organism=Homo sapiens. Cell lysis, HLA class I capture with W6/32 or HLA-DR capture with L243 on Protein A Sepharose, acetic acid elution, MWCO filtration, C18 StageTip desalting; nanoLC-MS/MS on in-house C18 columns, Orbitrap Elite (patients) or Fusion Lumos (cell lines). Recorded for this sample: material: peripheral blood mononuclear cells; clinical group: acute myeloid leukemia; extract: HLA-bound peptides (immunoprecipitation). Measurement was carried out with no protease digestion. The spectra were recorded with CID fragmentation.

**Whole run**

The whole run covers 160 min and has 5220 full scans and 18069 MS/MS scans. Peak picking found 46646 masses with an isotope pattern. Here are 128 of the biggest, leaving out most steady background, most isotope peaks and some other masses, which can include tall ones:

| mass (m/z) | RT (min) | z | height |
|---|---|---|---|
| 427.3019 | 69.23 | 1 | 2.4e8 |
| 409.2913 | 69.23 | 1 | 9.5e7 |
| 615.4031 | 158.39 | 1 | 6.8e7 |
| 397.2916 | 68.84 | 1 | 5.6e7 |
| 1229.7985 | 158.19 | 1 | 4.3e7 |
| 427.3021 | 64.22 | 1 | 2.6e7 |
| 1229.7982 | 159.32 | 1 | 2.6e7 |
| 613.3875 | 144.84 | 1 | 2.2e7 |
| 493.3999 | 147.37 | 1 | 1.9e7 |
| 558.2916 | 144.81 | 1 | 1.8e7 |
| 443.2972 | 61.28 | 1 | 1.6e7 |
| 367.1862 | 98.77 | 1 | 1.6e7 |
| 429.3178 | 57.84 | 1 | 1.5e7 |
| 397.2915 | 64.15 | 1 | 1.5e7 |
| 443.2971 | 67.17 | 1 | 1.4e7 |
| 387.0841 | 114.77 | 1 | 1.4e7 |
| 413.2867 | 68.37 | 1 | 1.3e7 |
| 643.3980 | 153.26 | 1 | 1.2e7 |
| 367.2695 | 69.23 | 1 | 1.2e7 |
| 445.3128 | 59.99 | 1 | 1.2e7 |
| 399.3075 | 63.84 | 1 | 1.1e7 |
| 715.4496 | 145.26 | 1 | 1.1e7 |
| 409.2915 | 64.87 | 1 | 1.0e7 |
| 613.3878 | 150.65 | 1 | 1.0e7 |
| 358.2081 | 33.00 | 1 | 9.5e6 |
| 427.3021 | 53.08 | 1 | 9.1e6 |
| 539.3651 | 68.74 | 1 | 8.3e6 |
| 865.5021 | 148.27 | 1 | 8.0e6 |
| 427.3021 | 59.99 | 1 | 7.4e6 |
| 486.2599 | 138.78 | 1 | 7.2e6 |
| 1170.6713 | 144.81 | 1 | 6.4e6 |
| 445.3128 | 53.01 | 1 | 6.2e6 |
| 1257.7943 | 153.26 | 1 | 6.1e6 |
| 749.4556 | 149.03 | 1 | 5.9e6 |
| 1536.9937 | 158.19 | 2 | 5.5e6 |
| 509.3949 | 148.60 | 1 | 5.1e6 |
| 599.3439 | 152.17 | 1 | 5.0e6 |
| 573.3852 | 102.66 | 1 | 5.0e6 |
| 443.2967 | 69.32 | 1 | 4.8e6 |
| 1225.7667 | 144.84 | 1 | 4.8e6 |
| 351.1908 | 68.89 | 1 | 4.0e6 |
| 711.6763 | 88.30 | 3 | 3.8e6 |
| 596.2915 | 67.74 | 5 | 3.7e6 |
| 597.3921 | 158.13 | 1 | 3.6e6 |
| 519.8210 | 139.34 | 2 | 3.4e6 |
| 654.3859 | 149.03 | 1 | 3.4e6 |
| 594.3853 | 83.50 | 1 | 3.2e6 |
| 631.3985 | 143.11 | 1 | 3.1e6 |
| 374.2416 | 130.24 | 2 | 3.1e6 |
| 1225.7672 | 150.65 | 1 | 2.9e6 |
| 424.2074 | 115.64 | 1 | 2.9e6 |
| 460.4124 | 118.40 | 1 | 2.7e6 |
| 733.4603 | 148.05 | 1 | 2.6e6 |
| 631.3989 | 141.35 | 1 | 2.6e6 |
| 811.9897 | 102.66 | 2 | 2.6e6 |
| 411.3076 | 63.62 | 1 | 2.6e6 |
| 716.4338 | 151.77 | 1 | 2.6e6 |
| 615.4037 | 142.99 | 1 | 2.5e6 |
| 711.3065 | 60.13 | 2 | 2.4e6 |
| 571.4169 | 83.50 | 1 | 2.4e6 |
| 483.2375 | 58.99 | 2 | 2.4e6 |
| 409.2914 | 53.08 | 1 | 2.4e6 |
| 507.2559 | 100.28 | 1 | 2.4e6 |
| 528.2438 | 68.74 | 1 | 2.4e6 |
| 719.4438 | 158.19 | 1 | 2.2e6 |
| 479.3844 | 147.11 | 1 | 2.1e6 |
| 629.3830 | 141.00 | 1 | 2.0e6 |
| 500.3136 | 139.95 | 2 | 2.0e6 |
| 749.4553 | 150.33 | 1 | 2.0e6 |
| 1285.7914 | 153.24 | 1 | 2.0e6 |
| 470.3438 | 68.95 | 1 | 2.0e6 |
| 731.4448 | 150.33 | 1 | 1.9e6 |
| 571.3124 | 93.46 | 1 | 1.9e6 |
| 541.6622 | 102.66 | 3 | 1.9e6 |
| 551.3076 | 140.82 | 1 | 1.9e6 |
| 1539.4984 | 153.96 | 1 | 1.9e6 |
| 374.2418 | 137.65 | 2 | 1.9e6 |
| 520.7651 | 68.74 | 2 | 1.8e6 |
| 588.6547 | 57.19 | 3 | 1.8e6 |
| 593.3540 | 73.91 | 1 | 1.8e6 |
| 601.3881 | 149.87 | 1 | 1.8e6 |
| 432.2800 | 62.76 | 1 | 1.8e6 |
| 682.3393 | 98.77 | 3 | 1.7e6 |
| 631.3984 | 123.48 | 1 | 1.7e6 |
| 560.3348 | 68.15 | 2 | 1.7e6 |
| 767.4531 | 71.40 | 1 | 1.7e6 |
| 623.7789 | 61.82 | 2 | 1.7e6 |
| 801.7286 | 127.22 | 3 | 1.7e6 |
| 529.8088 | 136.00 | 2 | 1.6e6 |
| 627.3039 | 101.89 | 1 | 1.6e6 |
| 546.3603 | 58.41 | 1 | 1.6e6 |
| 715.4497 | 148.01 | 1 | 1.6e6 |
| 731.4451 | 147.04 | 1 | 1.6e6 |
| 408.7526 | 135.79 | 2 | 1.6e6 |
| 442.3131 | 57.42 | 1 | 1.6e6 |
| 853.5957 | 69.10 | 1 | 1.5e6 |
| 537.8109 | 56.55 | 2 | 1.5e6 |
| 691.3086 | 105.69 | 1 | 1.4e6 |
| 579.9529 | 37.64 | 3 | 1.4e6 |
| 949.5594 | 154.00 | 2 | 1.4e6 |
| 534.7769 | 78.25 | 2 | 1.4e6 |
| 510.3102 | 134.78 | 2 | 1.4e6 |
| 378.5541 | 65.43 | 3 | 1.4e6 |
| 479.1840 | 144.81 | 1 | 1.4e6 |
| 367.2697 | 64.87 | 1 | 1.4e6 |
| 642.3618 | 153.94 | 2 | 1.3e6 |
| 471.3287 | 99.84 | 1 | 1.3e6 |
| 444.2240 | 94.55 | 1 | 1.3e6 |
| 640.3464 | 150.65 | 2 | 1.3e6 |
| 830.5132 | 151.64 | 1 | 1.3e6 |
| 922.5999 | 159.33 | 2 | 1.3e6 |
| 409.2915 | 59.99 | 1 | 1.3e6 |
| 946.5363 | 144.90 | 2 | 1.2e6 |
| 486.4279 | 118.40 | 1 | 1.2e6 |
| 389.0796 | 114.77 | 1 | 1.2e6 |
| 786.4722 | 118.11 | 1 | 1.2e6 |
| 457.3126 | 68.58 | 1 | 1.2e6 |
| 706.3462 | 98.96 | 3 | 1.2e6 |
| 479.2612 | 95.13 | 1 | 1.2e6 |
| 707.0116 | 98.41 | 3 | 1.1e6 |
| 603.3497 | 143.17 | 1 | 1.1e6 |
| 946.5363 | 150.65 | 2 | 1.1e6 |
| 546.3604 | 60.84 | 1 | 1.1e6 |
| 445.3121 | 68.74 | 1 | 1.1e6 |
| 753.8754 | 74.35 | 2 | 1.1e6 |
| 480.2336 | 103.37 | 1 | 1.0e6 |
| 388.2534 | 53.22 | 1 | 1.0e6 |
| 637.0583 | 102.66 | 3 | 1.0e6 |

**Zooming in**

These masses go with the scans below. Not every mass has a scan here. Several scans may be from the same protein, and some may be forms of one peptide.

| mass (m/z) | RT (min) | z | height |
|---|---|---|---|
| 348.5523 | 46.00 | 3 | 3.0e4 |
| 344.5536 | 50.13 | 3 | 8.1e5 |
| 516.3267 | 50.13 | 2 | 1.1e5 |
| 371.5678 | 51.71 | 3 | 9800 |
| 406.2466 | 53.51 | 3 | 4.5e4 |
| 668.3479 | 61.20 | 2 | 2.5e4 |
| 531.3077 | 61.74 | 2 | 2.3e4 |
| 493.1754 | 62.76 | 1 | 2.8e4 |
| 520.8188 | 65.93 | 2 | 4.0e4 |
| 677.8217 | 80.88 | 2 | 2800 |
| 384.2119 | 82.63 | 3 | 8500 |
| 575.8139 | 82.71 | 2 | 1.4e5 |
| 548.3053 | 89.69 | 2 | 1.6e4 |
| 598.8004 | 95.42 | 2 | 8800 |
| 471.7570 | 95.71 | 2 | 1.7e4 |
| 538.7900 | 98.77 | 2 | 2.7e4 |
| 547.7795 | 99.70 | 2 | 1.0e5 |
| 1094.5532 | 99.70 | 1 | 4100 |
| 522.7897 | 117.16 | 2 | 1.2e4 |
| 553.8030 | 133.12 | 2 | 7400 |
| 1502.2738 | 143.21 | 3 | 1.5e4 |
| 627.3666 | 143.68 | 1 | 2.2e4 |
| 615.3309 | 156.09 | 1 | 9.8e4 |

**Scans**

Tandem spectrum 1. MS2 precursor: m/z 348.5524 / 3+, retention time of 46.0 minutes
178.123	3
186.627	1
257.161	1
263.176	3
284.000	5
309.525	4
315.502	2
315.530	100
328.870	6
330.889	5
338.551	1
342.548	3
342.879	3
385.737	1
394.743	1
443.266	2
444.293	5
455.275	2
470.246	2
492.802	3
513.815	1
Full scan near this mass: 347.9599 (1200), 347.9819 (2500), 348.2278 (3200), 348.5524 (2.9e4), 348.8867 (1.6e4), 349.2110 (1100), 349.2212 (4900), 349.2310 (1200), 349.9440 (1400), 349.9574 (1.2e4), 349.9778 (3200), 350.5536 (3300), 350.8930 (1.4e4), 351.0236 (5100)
Top candidate: RRSSIGLRV [strong, 90%]
Source protein: Cell division cycle-associated 7-like protein (CDCA7L, Q96GN5)
Peak annotations: 444.293 (y4), 342.879 (p-17^3), 342.548 (p-18^3), 470.246 (b4-17), 455.275 (b8-17^2), 257.161 (y2-17), 385.737 (b7^2)

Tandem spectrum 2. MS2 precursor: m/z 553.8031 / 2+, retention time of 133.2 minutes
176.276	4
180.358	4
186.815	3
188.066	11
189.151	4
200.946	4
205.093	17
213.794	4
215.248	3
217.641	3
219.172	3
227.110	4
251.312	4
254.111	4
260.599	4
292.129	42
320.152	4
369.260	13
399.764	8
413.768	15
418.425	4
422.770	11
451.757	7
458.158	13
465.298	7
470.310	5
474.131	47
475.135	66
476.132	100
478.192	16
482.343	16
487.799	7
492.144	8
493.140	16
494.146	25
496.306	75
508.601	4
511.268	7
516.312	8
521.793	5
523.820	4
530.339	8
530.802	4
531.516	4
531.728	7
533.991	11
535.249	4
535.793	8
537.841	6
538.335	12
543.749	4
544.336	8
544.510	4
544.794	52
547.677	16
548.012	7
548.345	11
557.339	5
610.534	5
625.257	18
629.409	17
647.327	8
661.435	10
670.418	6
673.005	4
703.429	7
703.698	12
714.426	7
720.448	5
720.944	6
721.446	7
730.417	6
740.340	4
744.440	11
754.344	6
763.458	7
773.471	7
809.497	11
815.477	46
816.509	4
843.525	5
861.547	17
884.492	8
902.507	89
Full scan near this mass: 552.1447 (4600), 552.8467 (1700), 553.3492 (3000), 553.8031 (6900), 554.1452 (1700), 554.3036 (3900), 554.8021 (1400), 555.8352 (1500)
Top candidate: RVIIFDASW [very strong, 99%]
Source protein: Transcriptional regulator ATRX (ATRX, P46100)
Peak annotations: 902.507 (b8), 544.794 (p-18^2), 815.477 (b7), 292.129 (y2), 625.257 (y5), 629.409 (b5), 482.343 (b4), 478.192 (y4), 369.260 (b3), 744.440 (b6), 884.492 (b8-18), 451.757 (b8^2)

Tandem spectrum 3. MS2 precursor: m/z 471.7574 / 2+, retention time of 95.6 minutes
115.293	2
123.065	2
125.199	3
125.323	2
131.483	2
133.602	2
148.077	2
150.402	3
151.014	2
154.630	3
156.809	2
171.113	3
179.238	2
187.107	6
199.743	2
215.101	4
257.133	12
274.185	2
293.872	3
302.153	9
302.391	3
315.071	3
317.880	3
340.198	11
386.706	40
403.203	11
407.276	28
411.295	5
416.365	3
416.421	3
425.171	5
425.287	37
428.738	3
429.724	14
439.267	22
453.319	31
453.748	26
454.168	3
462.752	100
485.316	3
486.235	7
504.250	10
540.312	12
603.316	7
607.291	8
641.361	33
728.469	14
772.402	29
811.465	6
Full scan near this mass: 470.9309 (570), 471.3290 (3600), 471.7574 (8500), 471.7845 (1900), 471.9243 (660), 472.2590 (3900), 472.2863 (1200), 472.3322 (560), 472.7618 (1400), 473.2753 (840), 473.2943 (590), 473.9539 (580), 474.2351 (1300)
Top candidate: GLMTTVHAI [very strong, 99%]
Source protein: Glyceraldehyde-3-phosphate dehydrogenase (GAPDH, P04406)
Peak annotations: 462.752 (p-18^2), 386.706 (y7^2), 641.361 (y6), 772.402 (y7), 439.267 (y4), 540.312 (y5), 403.203 (b4), 340.198 (y3), 504.250 (b5), 302.153 (b3), 486.235 (b5-18), 603.316 (b6), 171.113 (b2)

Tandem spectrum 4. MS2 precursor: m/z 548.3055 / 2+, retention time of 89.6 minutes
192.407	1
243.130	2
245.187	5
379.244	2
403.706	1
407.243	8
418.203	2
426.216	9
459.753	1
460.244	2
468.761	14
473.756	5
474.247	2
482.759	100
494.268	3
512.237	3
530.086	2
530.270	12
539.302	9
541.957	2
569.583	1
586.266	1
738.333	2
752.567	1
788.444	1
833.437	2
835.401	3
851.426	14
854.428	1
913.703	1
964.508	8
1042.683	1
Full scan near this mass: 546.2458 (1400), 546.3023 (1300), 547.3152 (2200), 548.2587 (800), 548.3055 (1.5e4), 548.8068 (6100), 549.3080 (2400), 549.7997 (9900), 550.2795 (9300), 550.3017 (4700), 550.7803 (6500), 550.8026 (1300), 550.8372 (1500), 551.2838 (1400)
Top candidate: KLHDEDLLL [very strong, 99%]
Source protein: Bifunctional UDP-N-acetylglucosamine 2-epimerase/N-acetylmannosamine kinase (GNE, Q9Y223)
Peak annotations: 482.759 (b8^2), 851.426 (b7), 426.216 (b7^2), 539.302 (p-18^2), 964.508 (b8), 473.756 (b8-18^2), 245.187 (y2), 494.268 (b4), 738.333 (b6), 379.244 (b3), 474.247 (b8-17^2), 854.428 (y7)

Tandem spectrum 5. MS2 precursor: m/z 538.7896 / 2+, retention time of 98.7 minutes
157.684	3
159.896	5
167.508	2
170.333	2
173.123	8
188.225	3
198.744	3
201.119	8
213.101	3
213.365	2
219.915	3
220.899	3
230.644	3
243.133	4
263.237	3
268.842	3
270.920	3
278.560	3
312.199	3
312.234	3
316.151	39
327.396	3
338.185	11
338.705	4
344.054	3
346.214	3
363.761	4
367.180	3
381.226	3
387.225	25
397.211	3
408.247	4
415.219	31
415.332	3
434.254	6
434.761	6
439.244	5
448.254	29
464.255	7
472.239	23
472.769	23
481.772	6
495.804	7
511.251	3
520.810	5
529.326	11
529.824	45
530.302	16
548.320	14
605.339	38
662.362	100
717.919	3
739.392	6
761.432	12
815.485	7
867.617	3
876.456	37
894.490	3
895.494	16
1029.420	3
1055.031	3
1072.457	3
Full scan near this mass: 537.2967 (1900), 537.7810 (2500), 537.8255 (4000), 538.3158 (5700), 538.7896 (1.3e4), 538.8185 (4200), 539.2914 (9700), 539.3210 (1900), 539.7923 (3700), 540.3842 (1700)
Top candidate: SLDVGGPLRY [very strong, 99%]
Source protein: Peroxisomal membrane protein 2 (PXMP2, Q9NR77)
Peak annotations: 662.362 (y6), 316.151 (b3), 605.339 (y5), 876.456 (y8), 415.219 (b4), 448.254 (b9^2), 387.225 (a4), 472.239 (b5), 895.494 (b9), 548.320 (y4), 761.432 (y7), 338.185 (y2), 739.392 (b8), 439.244 (b9-18^2), 381.226 (y7^2), 511.251 (b6-18), 397.211 (b4-18)

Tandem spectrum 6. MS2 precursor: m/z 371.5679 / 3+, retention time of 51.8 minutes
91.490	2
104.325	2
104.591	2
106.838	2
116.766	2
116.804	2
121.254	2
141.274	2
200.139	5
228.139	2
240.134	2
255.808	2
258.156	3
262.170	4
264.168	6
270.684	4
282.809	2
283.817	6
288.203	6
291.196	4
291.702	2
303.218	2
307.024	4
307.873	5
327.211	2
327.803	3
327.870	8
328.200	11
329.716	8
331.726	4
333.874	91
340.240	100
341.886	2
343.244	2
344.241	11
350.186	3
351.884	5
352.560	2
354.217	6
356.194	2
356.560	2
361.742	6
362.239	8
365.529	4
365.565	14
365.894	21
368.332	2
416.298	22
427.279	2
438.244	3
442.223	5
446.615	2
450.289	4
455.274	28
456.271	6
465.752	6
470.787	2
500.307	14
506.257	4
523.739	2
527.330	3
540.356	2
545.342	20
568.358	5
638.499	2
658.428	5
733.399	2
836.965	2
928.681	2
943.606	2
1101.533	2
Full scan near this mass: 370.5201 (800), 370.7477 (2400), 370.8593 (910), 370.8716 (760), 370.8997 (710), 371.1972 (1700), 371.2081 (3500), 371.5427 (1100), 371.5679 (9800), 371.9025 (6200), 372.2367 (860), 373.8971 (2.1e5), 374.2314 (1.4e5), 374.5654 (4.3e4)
Top candidate: GRLQIEKRL [very strong, 99%]
Source protein: DNA-directed RNA polymerase, mitochondrial (POLRMT, O00411)
Peak annotations: 455.274 (b4), 416.298 (y3), 365.894 (p-17^3), 545.342 (y4), 365.565 (p-18^3), 329.716 (y5^2), 288.203 (y2), 264.168 (y4-18^2), 658.428 (y5), 200.139 (y3-17^2), 568.358 (b5), 450.289 (y7^2), 438.244 (b4-17), 527.330 (y4-18), 228.139 (b4^2), 327.211 (b3), 352.560 (y8^3), 427.279 (a4)

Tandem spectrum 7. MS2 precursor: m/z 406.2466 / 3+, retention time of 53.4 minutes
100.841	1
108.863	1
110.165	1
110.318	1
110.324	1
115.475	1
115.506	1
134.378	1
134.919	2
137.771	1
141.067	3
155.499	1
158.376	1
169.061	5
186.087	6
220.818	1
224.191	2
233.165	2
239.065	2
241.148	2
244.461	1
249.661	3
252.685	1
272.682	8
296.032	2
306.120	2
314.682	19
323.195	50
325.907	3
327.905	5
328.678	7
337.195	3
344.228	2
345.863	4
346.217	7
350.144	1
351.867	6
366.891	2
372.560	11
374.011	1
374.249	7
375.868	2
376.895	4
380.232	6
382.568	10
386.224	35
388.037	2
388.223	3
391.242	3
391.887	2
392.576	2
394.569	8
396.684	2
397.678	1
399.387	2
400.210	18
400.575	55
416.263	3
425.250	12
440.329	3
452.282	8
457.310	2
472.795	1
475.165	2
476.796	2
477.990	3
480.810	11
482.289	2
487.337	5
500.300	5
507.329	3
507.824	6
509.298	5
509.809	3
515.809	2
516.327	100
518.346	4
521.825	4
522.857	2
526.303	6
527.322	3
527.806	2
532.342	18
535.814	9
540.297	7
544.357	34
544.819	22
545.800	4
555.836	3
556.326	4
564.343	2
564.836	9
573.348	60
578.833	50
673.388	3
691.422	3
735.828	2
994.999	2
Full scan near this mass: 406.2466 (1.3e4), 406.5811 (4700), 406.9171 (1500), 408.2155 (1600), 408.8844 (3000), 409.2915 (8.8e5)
Top candidate: ANARLFGIRAK [very strong, 99%]
Source protein: Large ribosomal subunit protein eL13 (RPL13, P26373)
Peak annotations: 516.327 (y9^2), 573.348 (y10^2), 400.575 (p-17^3), 544.357 (y5), 480.810 (y8^2), 382.568 (y10^3), 535.814 (b10^2), 564.836 (y10-17^2), 272.682 (y5^2), 374.249 (y3), 346.217 (y6^2), 328.678 (b6-17^2), 507.824 (y9-17^2), 526.303 (b5), 186.087 (b2), 500.300 (b9^2), 487.337 (y4), 169.061 (b2-17), 337.195 (b6^2), 527.322 (y5-17), 691.422 (y6), 673.388 (b6)

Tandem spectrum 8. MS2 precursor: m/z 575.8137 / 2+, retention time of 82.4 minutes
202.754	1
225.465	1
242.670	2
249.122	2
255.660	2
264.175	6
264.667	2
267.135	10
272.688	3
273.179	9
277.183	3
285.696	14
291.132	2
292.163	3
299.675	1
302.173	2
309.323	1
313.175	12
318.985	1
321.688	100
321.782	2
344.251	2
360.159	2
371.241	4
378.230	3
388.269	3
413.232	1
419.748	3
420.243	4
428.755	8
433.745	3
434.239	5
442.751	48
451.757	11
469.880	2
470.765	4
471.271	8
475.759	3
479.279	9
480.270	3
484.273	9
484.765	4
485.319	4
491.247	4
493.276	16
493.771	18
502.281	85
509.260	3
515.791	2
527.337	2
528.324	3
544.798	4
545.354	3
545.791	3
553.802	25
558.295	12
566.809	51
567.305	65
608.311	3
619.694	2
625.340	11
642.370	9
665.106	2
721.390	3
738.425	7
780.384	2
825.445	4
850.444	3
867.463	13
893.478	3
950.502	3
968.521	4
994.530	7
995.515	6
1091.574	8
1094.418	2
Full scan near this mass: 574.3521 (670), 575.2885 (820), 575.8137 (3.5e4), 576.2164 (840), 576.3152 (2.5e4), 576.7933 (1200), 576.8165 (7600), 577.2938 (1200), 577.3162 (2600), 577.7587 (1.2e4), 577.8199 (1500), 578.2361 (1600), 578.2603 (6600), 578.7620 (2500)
Top candidate: RTLRDIETF [very strong, 99%]
Source protein: Eukaryotic initiation factor 4A-I (EIF4A1, P60842)
Peak annotations: 321.688 (b5^2), 567.305 (p-17^2), 566.809 (p-18^2), 442.751 (b7^2), 493.276 (b8^2), 867.463 (b7-17), 313.175 (b5-17^2), 625.340 (b5-17), 267.135 (y2), 642.370 (b5), 484.273 (b8-18^2), 738.425 (b6-17), 994.530 (y8), 264.175 (b4^2), 434.239 (b7-17^2), 484.765 (b8-17^2), 371.241 (b3), 968.521 (b8-17), 491.247 (y4-18), 378.230 (b6^2), 893.478 (y7), 509.260 (y4), 433.745 (b7-18^2), 527.337 (b4), 255.660 (b4-17^2), 780.384 (y6), 249.122 (y2-18)

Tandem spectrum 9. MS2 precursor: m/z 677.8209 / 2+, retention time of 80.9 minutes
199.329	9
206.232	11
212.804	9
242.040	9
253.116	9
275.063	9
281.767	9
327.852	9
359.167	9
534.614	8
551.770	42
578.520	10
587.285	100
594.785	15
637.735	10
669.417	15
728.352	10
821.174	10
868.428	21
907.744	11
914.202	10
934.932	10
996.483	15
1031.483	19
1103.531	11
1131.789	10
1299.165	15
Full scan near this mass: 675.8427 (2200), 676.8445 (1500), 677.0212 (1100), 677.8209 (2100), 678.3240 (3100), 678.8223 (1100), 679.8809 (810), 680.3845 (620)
Top candidate: RSDPGGGGLAYAAY [strong, 90%]
Source protein: RNA-binding protein MEX3B (MEX3B, Q6ZN04)
Peak annotations: 587.285 (b13^2), 551.770 (b12^2), 868.428 (b10), 1031.483 (b11), 996.483 (y11), 728.352 (y7), 253.116 (y2), 359.167 (b3)

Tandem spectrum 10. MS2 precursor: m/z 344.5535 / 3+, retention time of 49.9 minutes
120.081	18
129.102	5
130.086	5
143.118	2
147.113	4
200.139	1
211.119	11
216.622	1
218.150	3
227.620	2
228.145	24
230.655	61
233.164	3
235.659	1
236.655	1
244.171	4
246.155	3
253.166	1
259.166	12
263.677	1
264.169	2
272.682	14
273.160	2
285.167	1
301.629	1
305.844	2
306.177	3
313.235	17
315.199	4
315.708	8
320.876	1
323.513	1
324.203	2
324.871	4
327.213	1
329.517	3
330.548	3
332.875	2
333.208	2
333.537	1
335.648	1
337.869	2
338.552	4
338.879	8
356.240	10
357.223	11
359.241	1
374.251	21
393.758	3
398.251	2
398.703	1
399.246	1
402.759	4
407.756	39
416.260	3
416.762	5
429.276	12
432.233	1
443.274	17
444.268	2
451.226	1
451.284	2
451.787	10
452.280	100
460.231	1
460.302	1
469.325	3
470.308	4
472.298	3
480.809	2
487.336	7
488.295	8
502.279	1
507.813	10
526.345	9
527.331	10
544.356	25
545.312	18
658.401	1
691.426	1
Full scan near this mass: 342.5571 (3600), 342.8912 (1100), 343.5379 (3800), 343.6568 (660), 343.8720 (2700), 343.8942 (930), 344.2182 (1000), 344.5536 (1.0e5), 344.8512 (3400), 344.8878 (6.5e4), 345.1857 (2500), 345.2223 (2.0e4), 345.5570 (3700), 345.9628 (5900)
Against scan 7, this peptide measures about 185.08 Da lighter. Shared peaks include scan 7's y3, y4, y5, y5^2, y6 and y8^2. Moved by the same mass, divided by the ion's charge: that scan's b9^2 to 407.756 (b7^2 here), b10^2 to 443.274 (b8^2 here), y10^3 to 320.876 (y8^3 here).
Top candidate: ARLFGIRAK [very strong, 99%]
Source protein: Large ribosomal subunit protein eL13 (RPL13, P26373)
Peak annotations: 407.756 (b7^2), 544.356 (y5), 228.145 (b2), 374.251 (y3), 120.081 (immonium F), 313.235 (a3), 443.274 (b8^2), 272.682 (y5^2), 357.223 (y3-17), 211.119 (b2-17), 356.240 (y3-18), 527.331 (y5-17), 488.295 (b4), 338.879 (p-17^3), 487.336 (y4), 129.102 (y1-18), 130.086 (y1-17), 402.759 (y7^2), 470.308 (y4-17), 147.113 (y1), 338.552 (p-18^3), 244.171 (y4^2), 469.325 (y4-18), 472.298 (y8-17^2), 218.150 (y2), 398.251 (int. GIRA), 324.203 (b3-17), 480.809 (y8^2), 273.160 (b5^2), 264.169 (y5-17^2), 327.213 (int. GIR), 399.246 (b7-17^2), 200.139 (y2-18), 460.302 (a4), 658.401 (b6), 235.659 (y4-17^2), 691.426 (y6), 320.876 (y8^3)

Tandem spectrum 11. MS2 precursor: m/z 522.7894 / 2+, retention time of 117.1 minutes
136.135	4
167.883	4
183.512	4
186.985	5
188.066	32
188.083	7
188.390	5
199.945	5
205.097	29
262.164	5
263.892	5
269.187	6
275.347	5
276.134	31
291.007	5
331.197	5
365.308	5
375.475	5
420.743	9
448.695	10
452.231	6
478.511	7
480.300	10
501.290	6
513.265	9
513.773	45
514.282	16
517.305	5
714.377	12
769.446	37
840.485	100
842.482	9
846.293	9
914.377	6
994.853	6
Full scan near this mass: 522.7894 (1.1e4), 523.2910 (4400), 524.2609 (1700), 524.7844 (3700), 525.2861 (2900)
Top candidate: TTKPDLLAW [very strong, 99%]
Source protein: E3 SUMO-protein ligase CBX4 (CBX4, O00257)
Peak annotations: 840.485 (b8), 769.446 (b7), 276.134 (y2), 205.097 (y1), 514.282 (p-17^2), 714.377 (y6), 420.743 (b8^2), 842.482 (y7), 331.197 (b3)

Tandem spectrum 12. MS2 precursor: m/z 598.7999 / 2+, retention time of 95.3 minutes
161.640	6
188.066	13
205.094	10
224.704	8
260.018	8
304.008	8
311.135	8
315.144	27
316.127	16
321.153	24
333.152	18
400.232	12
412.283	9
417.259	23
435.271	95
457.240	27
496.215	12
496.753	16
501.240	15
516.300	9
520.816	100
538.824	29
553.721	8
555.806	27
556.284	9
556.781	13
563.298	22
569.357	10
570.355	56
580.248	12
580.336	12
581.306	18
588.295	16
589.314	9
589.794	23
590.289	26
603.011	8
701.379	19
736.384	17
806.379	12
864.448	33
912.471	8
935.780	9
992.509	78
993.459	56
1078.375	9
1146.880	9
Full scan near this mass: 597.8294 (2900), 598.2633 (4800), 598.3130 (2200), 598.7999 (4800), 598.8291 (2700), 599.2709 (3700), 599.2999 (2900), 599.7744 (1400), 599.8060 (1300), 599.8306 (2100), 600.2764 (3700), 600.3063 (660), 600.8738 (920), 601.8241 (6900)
Top candidate: VSSKGELYQW [strong, 90%]
Source protein: E3 ubiquitin-protein ligase UBR5 (UBR5, O95071)
Peak annotations: 992.509 (b9), 993.459 (y8-17), 864.448 (b8), 315.144 (y2-18), 590.289 (p-17^2), 589.794 (p-18^2), 701.379 (b7), 333.152 (y2), 316.127 (y2-17), 496.753 (b9^2), 588.295 (b6), 496.215 (y3), 205.094 (y1)

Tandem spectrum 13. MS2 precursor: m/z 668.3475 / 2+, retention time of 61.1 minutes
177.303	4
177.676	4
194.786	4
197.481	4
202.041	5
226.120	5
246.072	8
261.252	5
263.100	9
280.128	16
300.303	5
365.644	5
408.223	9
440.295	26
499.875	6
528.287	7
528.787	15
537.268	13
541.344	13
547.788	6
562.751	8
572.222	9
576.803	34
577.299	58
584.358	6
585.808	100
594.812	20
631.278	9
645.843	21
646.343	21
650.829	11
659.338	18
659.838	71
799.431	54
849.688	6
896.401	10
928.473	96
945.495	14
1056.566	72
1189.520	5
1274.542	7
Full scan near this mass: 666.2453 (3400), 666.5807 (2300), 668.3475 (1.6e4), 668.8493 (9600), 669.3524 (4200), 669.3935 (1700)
Top candidate: ARVITEEEKNF [very strong, 99%]
Source protein: Large ribosomal subunit protein eL13 (RPL13, P26373)
Peak annotations: 585.808 (b10^2), 928.473 (b8), 1056.566 (b9), 659.838 (p-17^2), 577.299 (b10-17^2), 799.431 (b7), 576.803 (b10-18^2), 440.295 (b4), 659.338 (p-18^2), 280.128 (y2), 528.787 (b9^2), 541.344 (b5), 537.268 (y4), 896.401 (y7), 408.223 (y3), 263.100 (y2-17)

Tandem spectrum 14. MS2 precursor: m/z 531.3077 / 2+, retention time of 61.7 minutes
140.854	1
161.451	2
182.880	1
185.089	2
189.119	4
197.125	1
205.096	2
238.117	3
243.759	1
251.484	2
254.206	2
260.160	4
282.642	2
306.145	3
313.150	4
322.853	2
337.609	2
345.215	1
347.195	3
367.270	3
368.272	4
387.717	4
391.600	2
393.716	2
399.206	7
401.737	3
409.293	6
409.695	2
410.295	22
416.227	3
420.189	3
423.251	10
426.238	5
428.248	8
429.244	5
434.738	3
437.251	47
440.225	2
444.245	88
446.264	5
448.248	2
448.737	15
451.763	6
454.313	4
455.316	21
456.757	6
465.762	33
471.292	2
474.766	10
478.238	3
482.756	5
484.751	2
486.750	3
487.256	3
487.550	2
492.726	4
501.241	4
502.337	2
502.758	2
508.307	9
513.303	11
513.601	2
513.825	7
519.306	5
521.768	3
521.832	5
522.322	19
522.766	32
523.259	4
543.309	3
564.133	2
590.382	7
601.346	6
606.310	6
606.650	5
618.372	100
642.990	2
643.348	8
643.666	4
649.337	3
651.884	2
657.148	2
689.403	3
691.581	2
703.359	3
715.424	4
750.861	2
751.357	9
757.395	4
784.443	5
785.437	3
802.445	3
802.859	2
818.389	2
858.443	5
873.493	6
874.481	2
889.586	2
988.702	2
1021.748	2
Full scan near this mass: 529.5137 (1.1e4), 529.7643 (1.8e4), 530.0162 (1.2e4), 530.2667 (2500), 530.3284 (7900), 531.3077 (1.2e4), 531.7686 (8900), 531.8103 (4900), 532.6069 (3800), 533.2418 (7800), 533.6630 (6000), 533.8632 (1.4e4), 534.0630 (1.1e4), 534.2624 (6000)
Top candidate: KRYAVPSAGL [very strong, 99%]
Source protein: DNA-dependent protein kinase catalytic subunit (PRKDC, P78527)
Peak annotations: 618.372 (b5), 444.245 (y5), 437.251 (b8^2), 465.762 (b9^2), 428.248 (b8-18^2), 590.382 (a5), 601.346 (b5-17), 873.493 (b8), 456.757 (b9-18^2), 426.238 (y5-18), 519.306 (b4), 784.443 (b7-18), 313.150 (int. PSAG), 715.424 (b6), 260.160 (y3), 802.445 (b7), 401.737 (b7^2), 543.309 (y6), 785.437 (b7-17), 347.195 (y4)
Looks chimeric with: RSQSAINTW (2+, m/z 531.77): 205.096 (y1), 306.145 (y2), 420.189 (y3), 643.348 (b6), 757.395 (b7), 858.443 (b8)

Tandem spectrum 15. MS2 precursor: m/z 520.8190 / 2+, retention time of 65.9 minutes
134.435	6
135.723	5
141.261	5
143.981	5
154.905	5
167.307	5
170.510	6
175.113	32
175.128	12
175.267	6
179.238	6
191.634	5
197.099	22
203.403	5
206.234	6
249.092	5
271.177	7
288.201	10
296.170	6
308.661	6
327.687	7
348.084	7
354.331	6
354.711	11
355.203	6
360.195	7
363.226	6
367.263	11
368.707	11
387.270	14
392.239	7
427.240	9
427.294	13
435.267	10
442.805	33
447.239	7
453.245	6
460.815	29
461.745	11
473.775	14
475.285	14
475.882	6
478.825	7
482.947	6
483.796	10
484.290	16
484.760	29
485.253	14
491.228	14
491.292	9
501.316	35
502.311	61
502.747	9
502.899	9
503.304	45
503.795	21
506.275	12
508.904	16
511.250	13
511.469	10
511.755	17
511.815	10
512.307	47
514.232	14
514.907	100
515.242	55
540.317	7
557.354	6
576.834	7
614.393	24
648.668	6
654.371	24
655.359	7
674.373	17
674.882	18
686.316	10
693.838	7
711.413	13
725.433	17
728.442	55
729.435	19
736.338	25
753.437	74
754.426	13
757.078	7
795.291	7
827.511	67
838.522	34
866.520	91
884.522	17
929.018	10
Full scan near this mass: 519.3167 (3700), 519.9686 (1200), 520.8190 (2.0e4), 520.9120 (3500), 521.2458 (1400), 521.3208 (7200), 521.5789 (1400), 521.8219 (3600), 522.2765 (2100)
Top candidate: GRVNLNVLR [very strong, 99%]
Source protein: Vacuolar protein sorting-associated protein 33A (VPS33A, Q96AX1)
Peak annotations: 866.520 (b8), 753.437 (b7), 827.511 (y7), 728.442 (y6), 512.307 (p-17^2), 501.316 (y4), 838.522 (a8), 614.393 (y5), 654.371 (b6), 484.290 (y4-17), 387.270 (y3), 711.413 (y6-17), 368.707 (b7-17^2), 288.201 (y2), 511.815 (p-18^2), 483.796 (y8-17^2), 427.240 (b4), 327.687 (b6^2), 540.317 (b5), 271.177 (y2-17), 296.170 (b3-17)

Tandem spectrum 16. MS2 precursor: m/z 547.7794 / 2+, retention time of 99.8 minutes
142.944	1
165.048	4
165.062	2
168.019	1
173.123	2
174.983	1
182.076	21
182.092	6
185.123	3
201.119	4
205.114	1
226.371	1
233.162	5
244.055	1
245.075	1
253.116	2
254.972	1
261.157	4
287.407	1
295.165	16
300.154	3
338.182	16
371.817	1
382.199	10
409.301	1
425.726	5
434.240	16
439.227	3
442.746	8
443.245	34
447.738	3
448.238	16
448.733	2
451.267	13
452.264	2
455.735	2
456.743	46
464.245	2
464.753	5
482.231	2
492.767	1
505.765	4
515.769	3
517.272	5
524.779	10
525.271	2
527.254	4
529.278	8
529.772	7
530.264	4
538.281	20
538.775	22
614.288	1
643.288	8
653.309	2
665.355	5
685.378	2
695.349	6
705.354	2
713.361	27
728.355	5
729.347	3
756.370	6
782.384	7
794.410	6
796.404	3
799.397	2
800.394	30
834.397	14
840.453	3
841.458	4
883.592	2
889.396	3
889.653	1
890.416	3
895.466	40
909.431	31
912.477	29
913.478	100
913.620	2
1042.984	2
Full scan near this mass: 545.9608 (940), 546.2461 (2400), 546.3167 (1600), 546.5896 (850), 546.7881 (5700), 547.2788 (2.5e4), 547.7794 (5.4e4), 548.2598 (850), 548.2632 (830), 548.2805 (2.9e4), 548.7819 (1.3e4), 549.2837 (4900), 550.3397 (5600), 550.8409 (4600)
Top candidate: FLEHSVSLY [very strong, 99%]
Source protein: Zinc finger protein Gfi-1b (GFI1B, Q5VTD9)
Peak annotations: 913.478 (b8), 895.466 (b8-18), 800.394 (b7), 713.361 (b6), 538.775 (p-18^2), 295.165 (y2), 448.238 (b8-18^2), 834.397 (y7), 382.199 (y3), 782.384 (b7-18), 695.349 (b6-18), 233.162 (a2), 261.157 (b2), 527.254 (b4), 705.354 (y6), 614.288 (b5)
Looks chimeric with: AIDEDVLRY (2+, m/z 547.28): 300.154 (b3), 338.182 (y2), 451.267 (y3), 643.288 (b6), 665.355 (y5), 909.431 (y7), 912.477 (b8)

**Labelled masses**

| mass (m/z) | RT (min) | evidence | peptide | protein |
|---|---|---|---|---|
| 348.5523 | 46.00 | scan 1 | RRSSIGLRV | CDCA7L |
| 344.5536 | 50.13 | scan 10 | ARLFGIRAK | RPL13 |
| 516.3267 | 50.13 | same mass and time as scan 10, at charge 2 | ARLFGIRAK | RPL13 |
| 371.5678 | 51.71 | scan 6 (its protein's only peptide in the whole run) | GRLQIEKRL | POLRMT (rests on one peptide) |
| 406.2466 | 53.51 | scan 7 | ANARLFGIRAK | RPL13 |
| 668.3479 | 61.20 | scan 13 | ARVITEEEKNF | RPL13 |
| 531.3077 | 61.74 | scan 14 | KRYAVPSAGL | PRKDC |
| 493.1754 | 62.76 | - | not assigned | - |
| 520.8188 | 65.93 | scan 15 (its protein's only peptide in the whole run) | GRVNLNVLR | VPS33A (rests on one peptide) |
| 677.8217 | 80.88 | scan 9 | RSDPGGGGLAYAAY | MEX3B |
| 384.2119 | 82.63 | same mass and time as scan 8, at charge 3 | RTLRDIETF | EIF4A1 |
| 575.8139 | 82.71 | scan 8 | RTLRDIETF | EIF4A1 |
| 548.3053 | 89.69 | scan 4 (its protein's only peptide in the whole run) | KLHDEDLLL | GNE (rests on one peptide) |
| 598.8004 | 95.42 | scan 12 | VSSKGELYQW | UBR5 |
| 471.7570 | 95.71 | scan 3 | GLMTTVHAI | GAPDH |
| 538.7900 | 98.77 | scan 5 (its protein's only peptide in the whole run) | SLDVGGPLRY | PXMP2 (rests on one peptide) |
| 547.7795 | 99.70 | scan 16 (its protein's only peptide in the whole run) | FLEHSVSLY | GFI1B (rests on one peptide) |
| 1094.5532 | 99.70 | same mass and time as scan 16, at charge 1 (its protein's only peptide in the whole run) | FLEHSVSLY | GFI1B (rests on one peptide) |
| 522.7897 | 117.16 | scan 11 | TTKPDLLAW | CBX4 |
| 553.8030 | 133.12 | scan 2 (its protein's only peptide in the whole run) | RVIIFDASW | ATRX (rests on one peptide) |
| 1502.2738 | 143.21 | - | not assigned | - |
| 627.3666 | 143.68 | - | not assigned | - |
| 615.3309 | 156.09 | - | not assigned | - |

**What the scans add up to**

- Scans 7, 10 and 13: 3 peptides of Large ribosomal subunit protein eL13 (RPL13, P26373). These scans cover residues 166-176 and 187-197 of its 211 residues.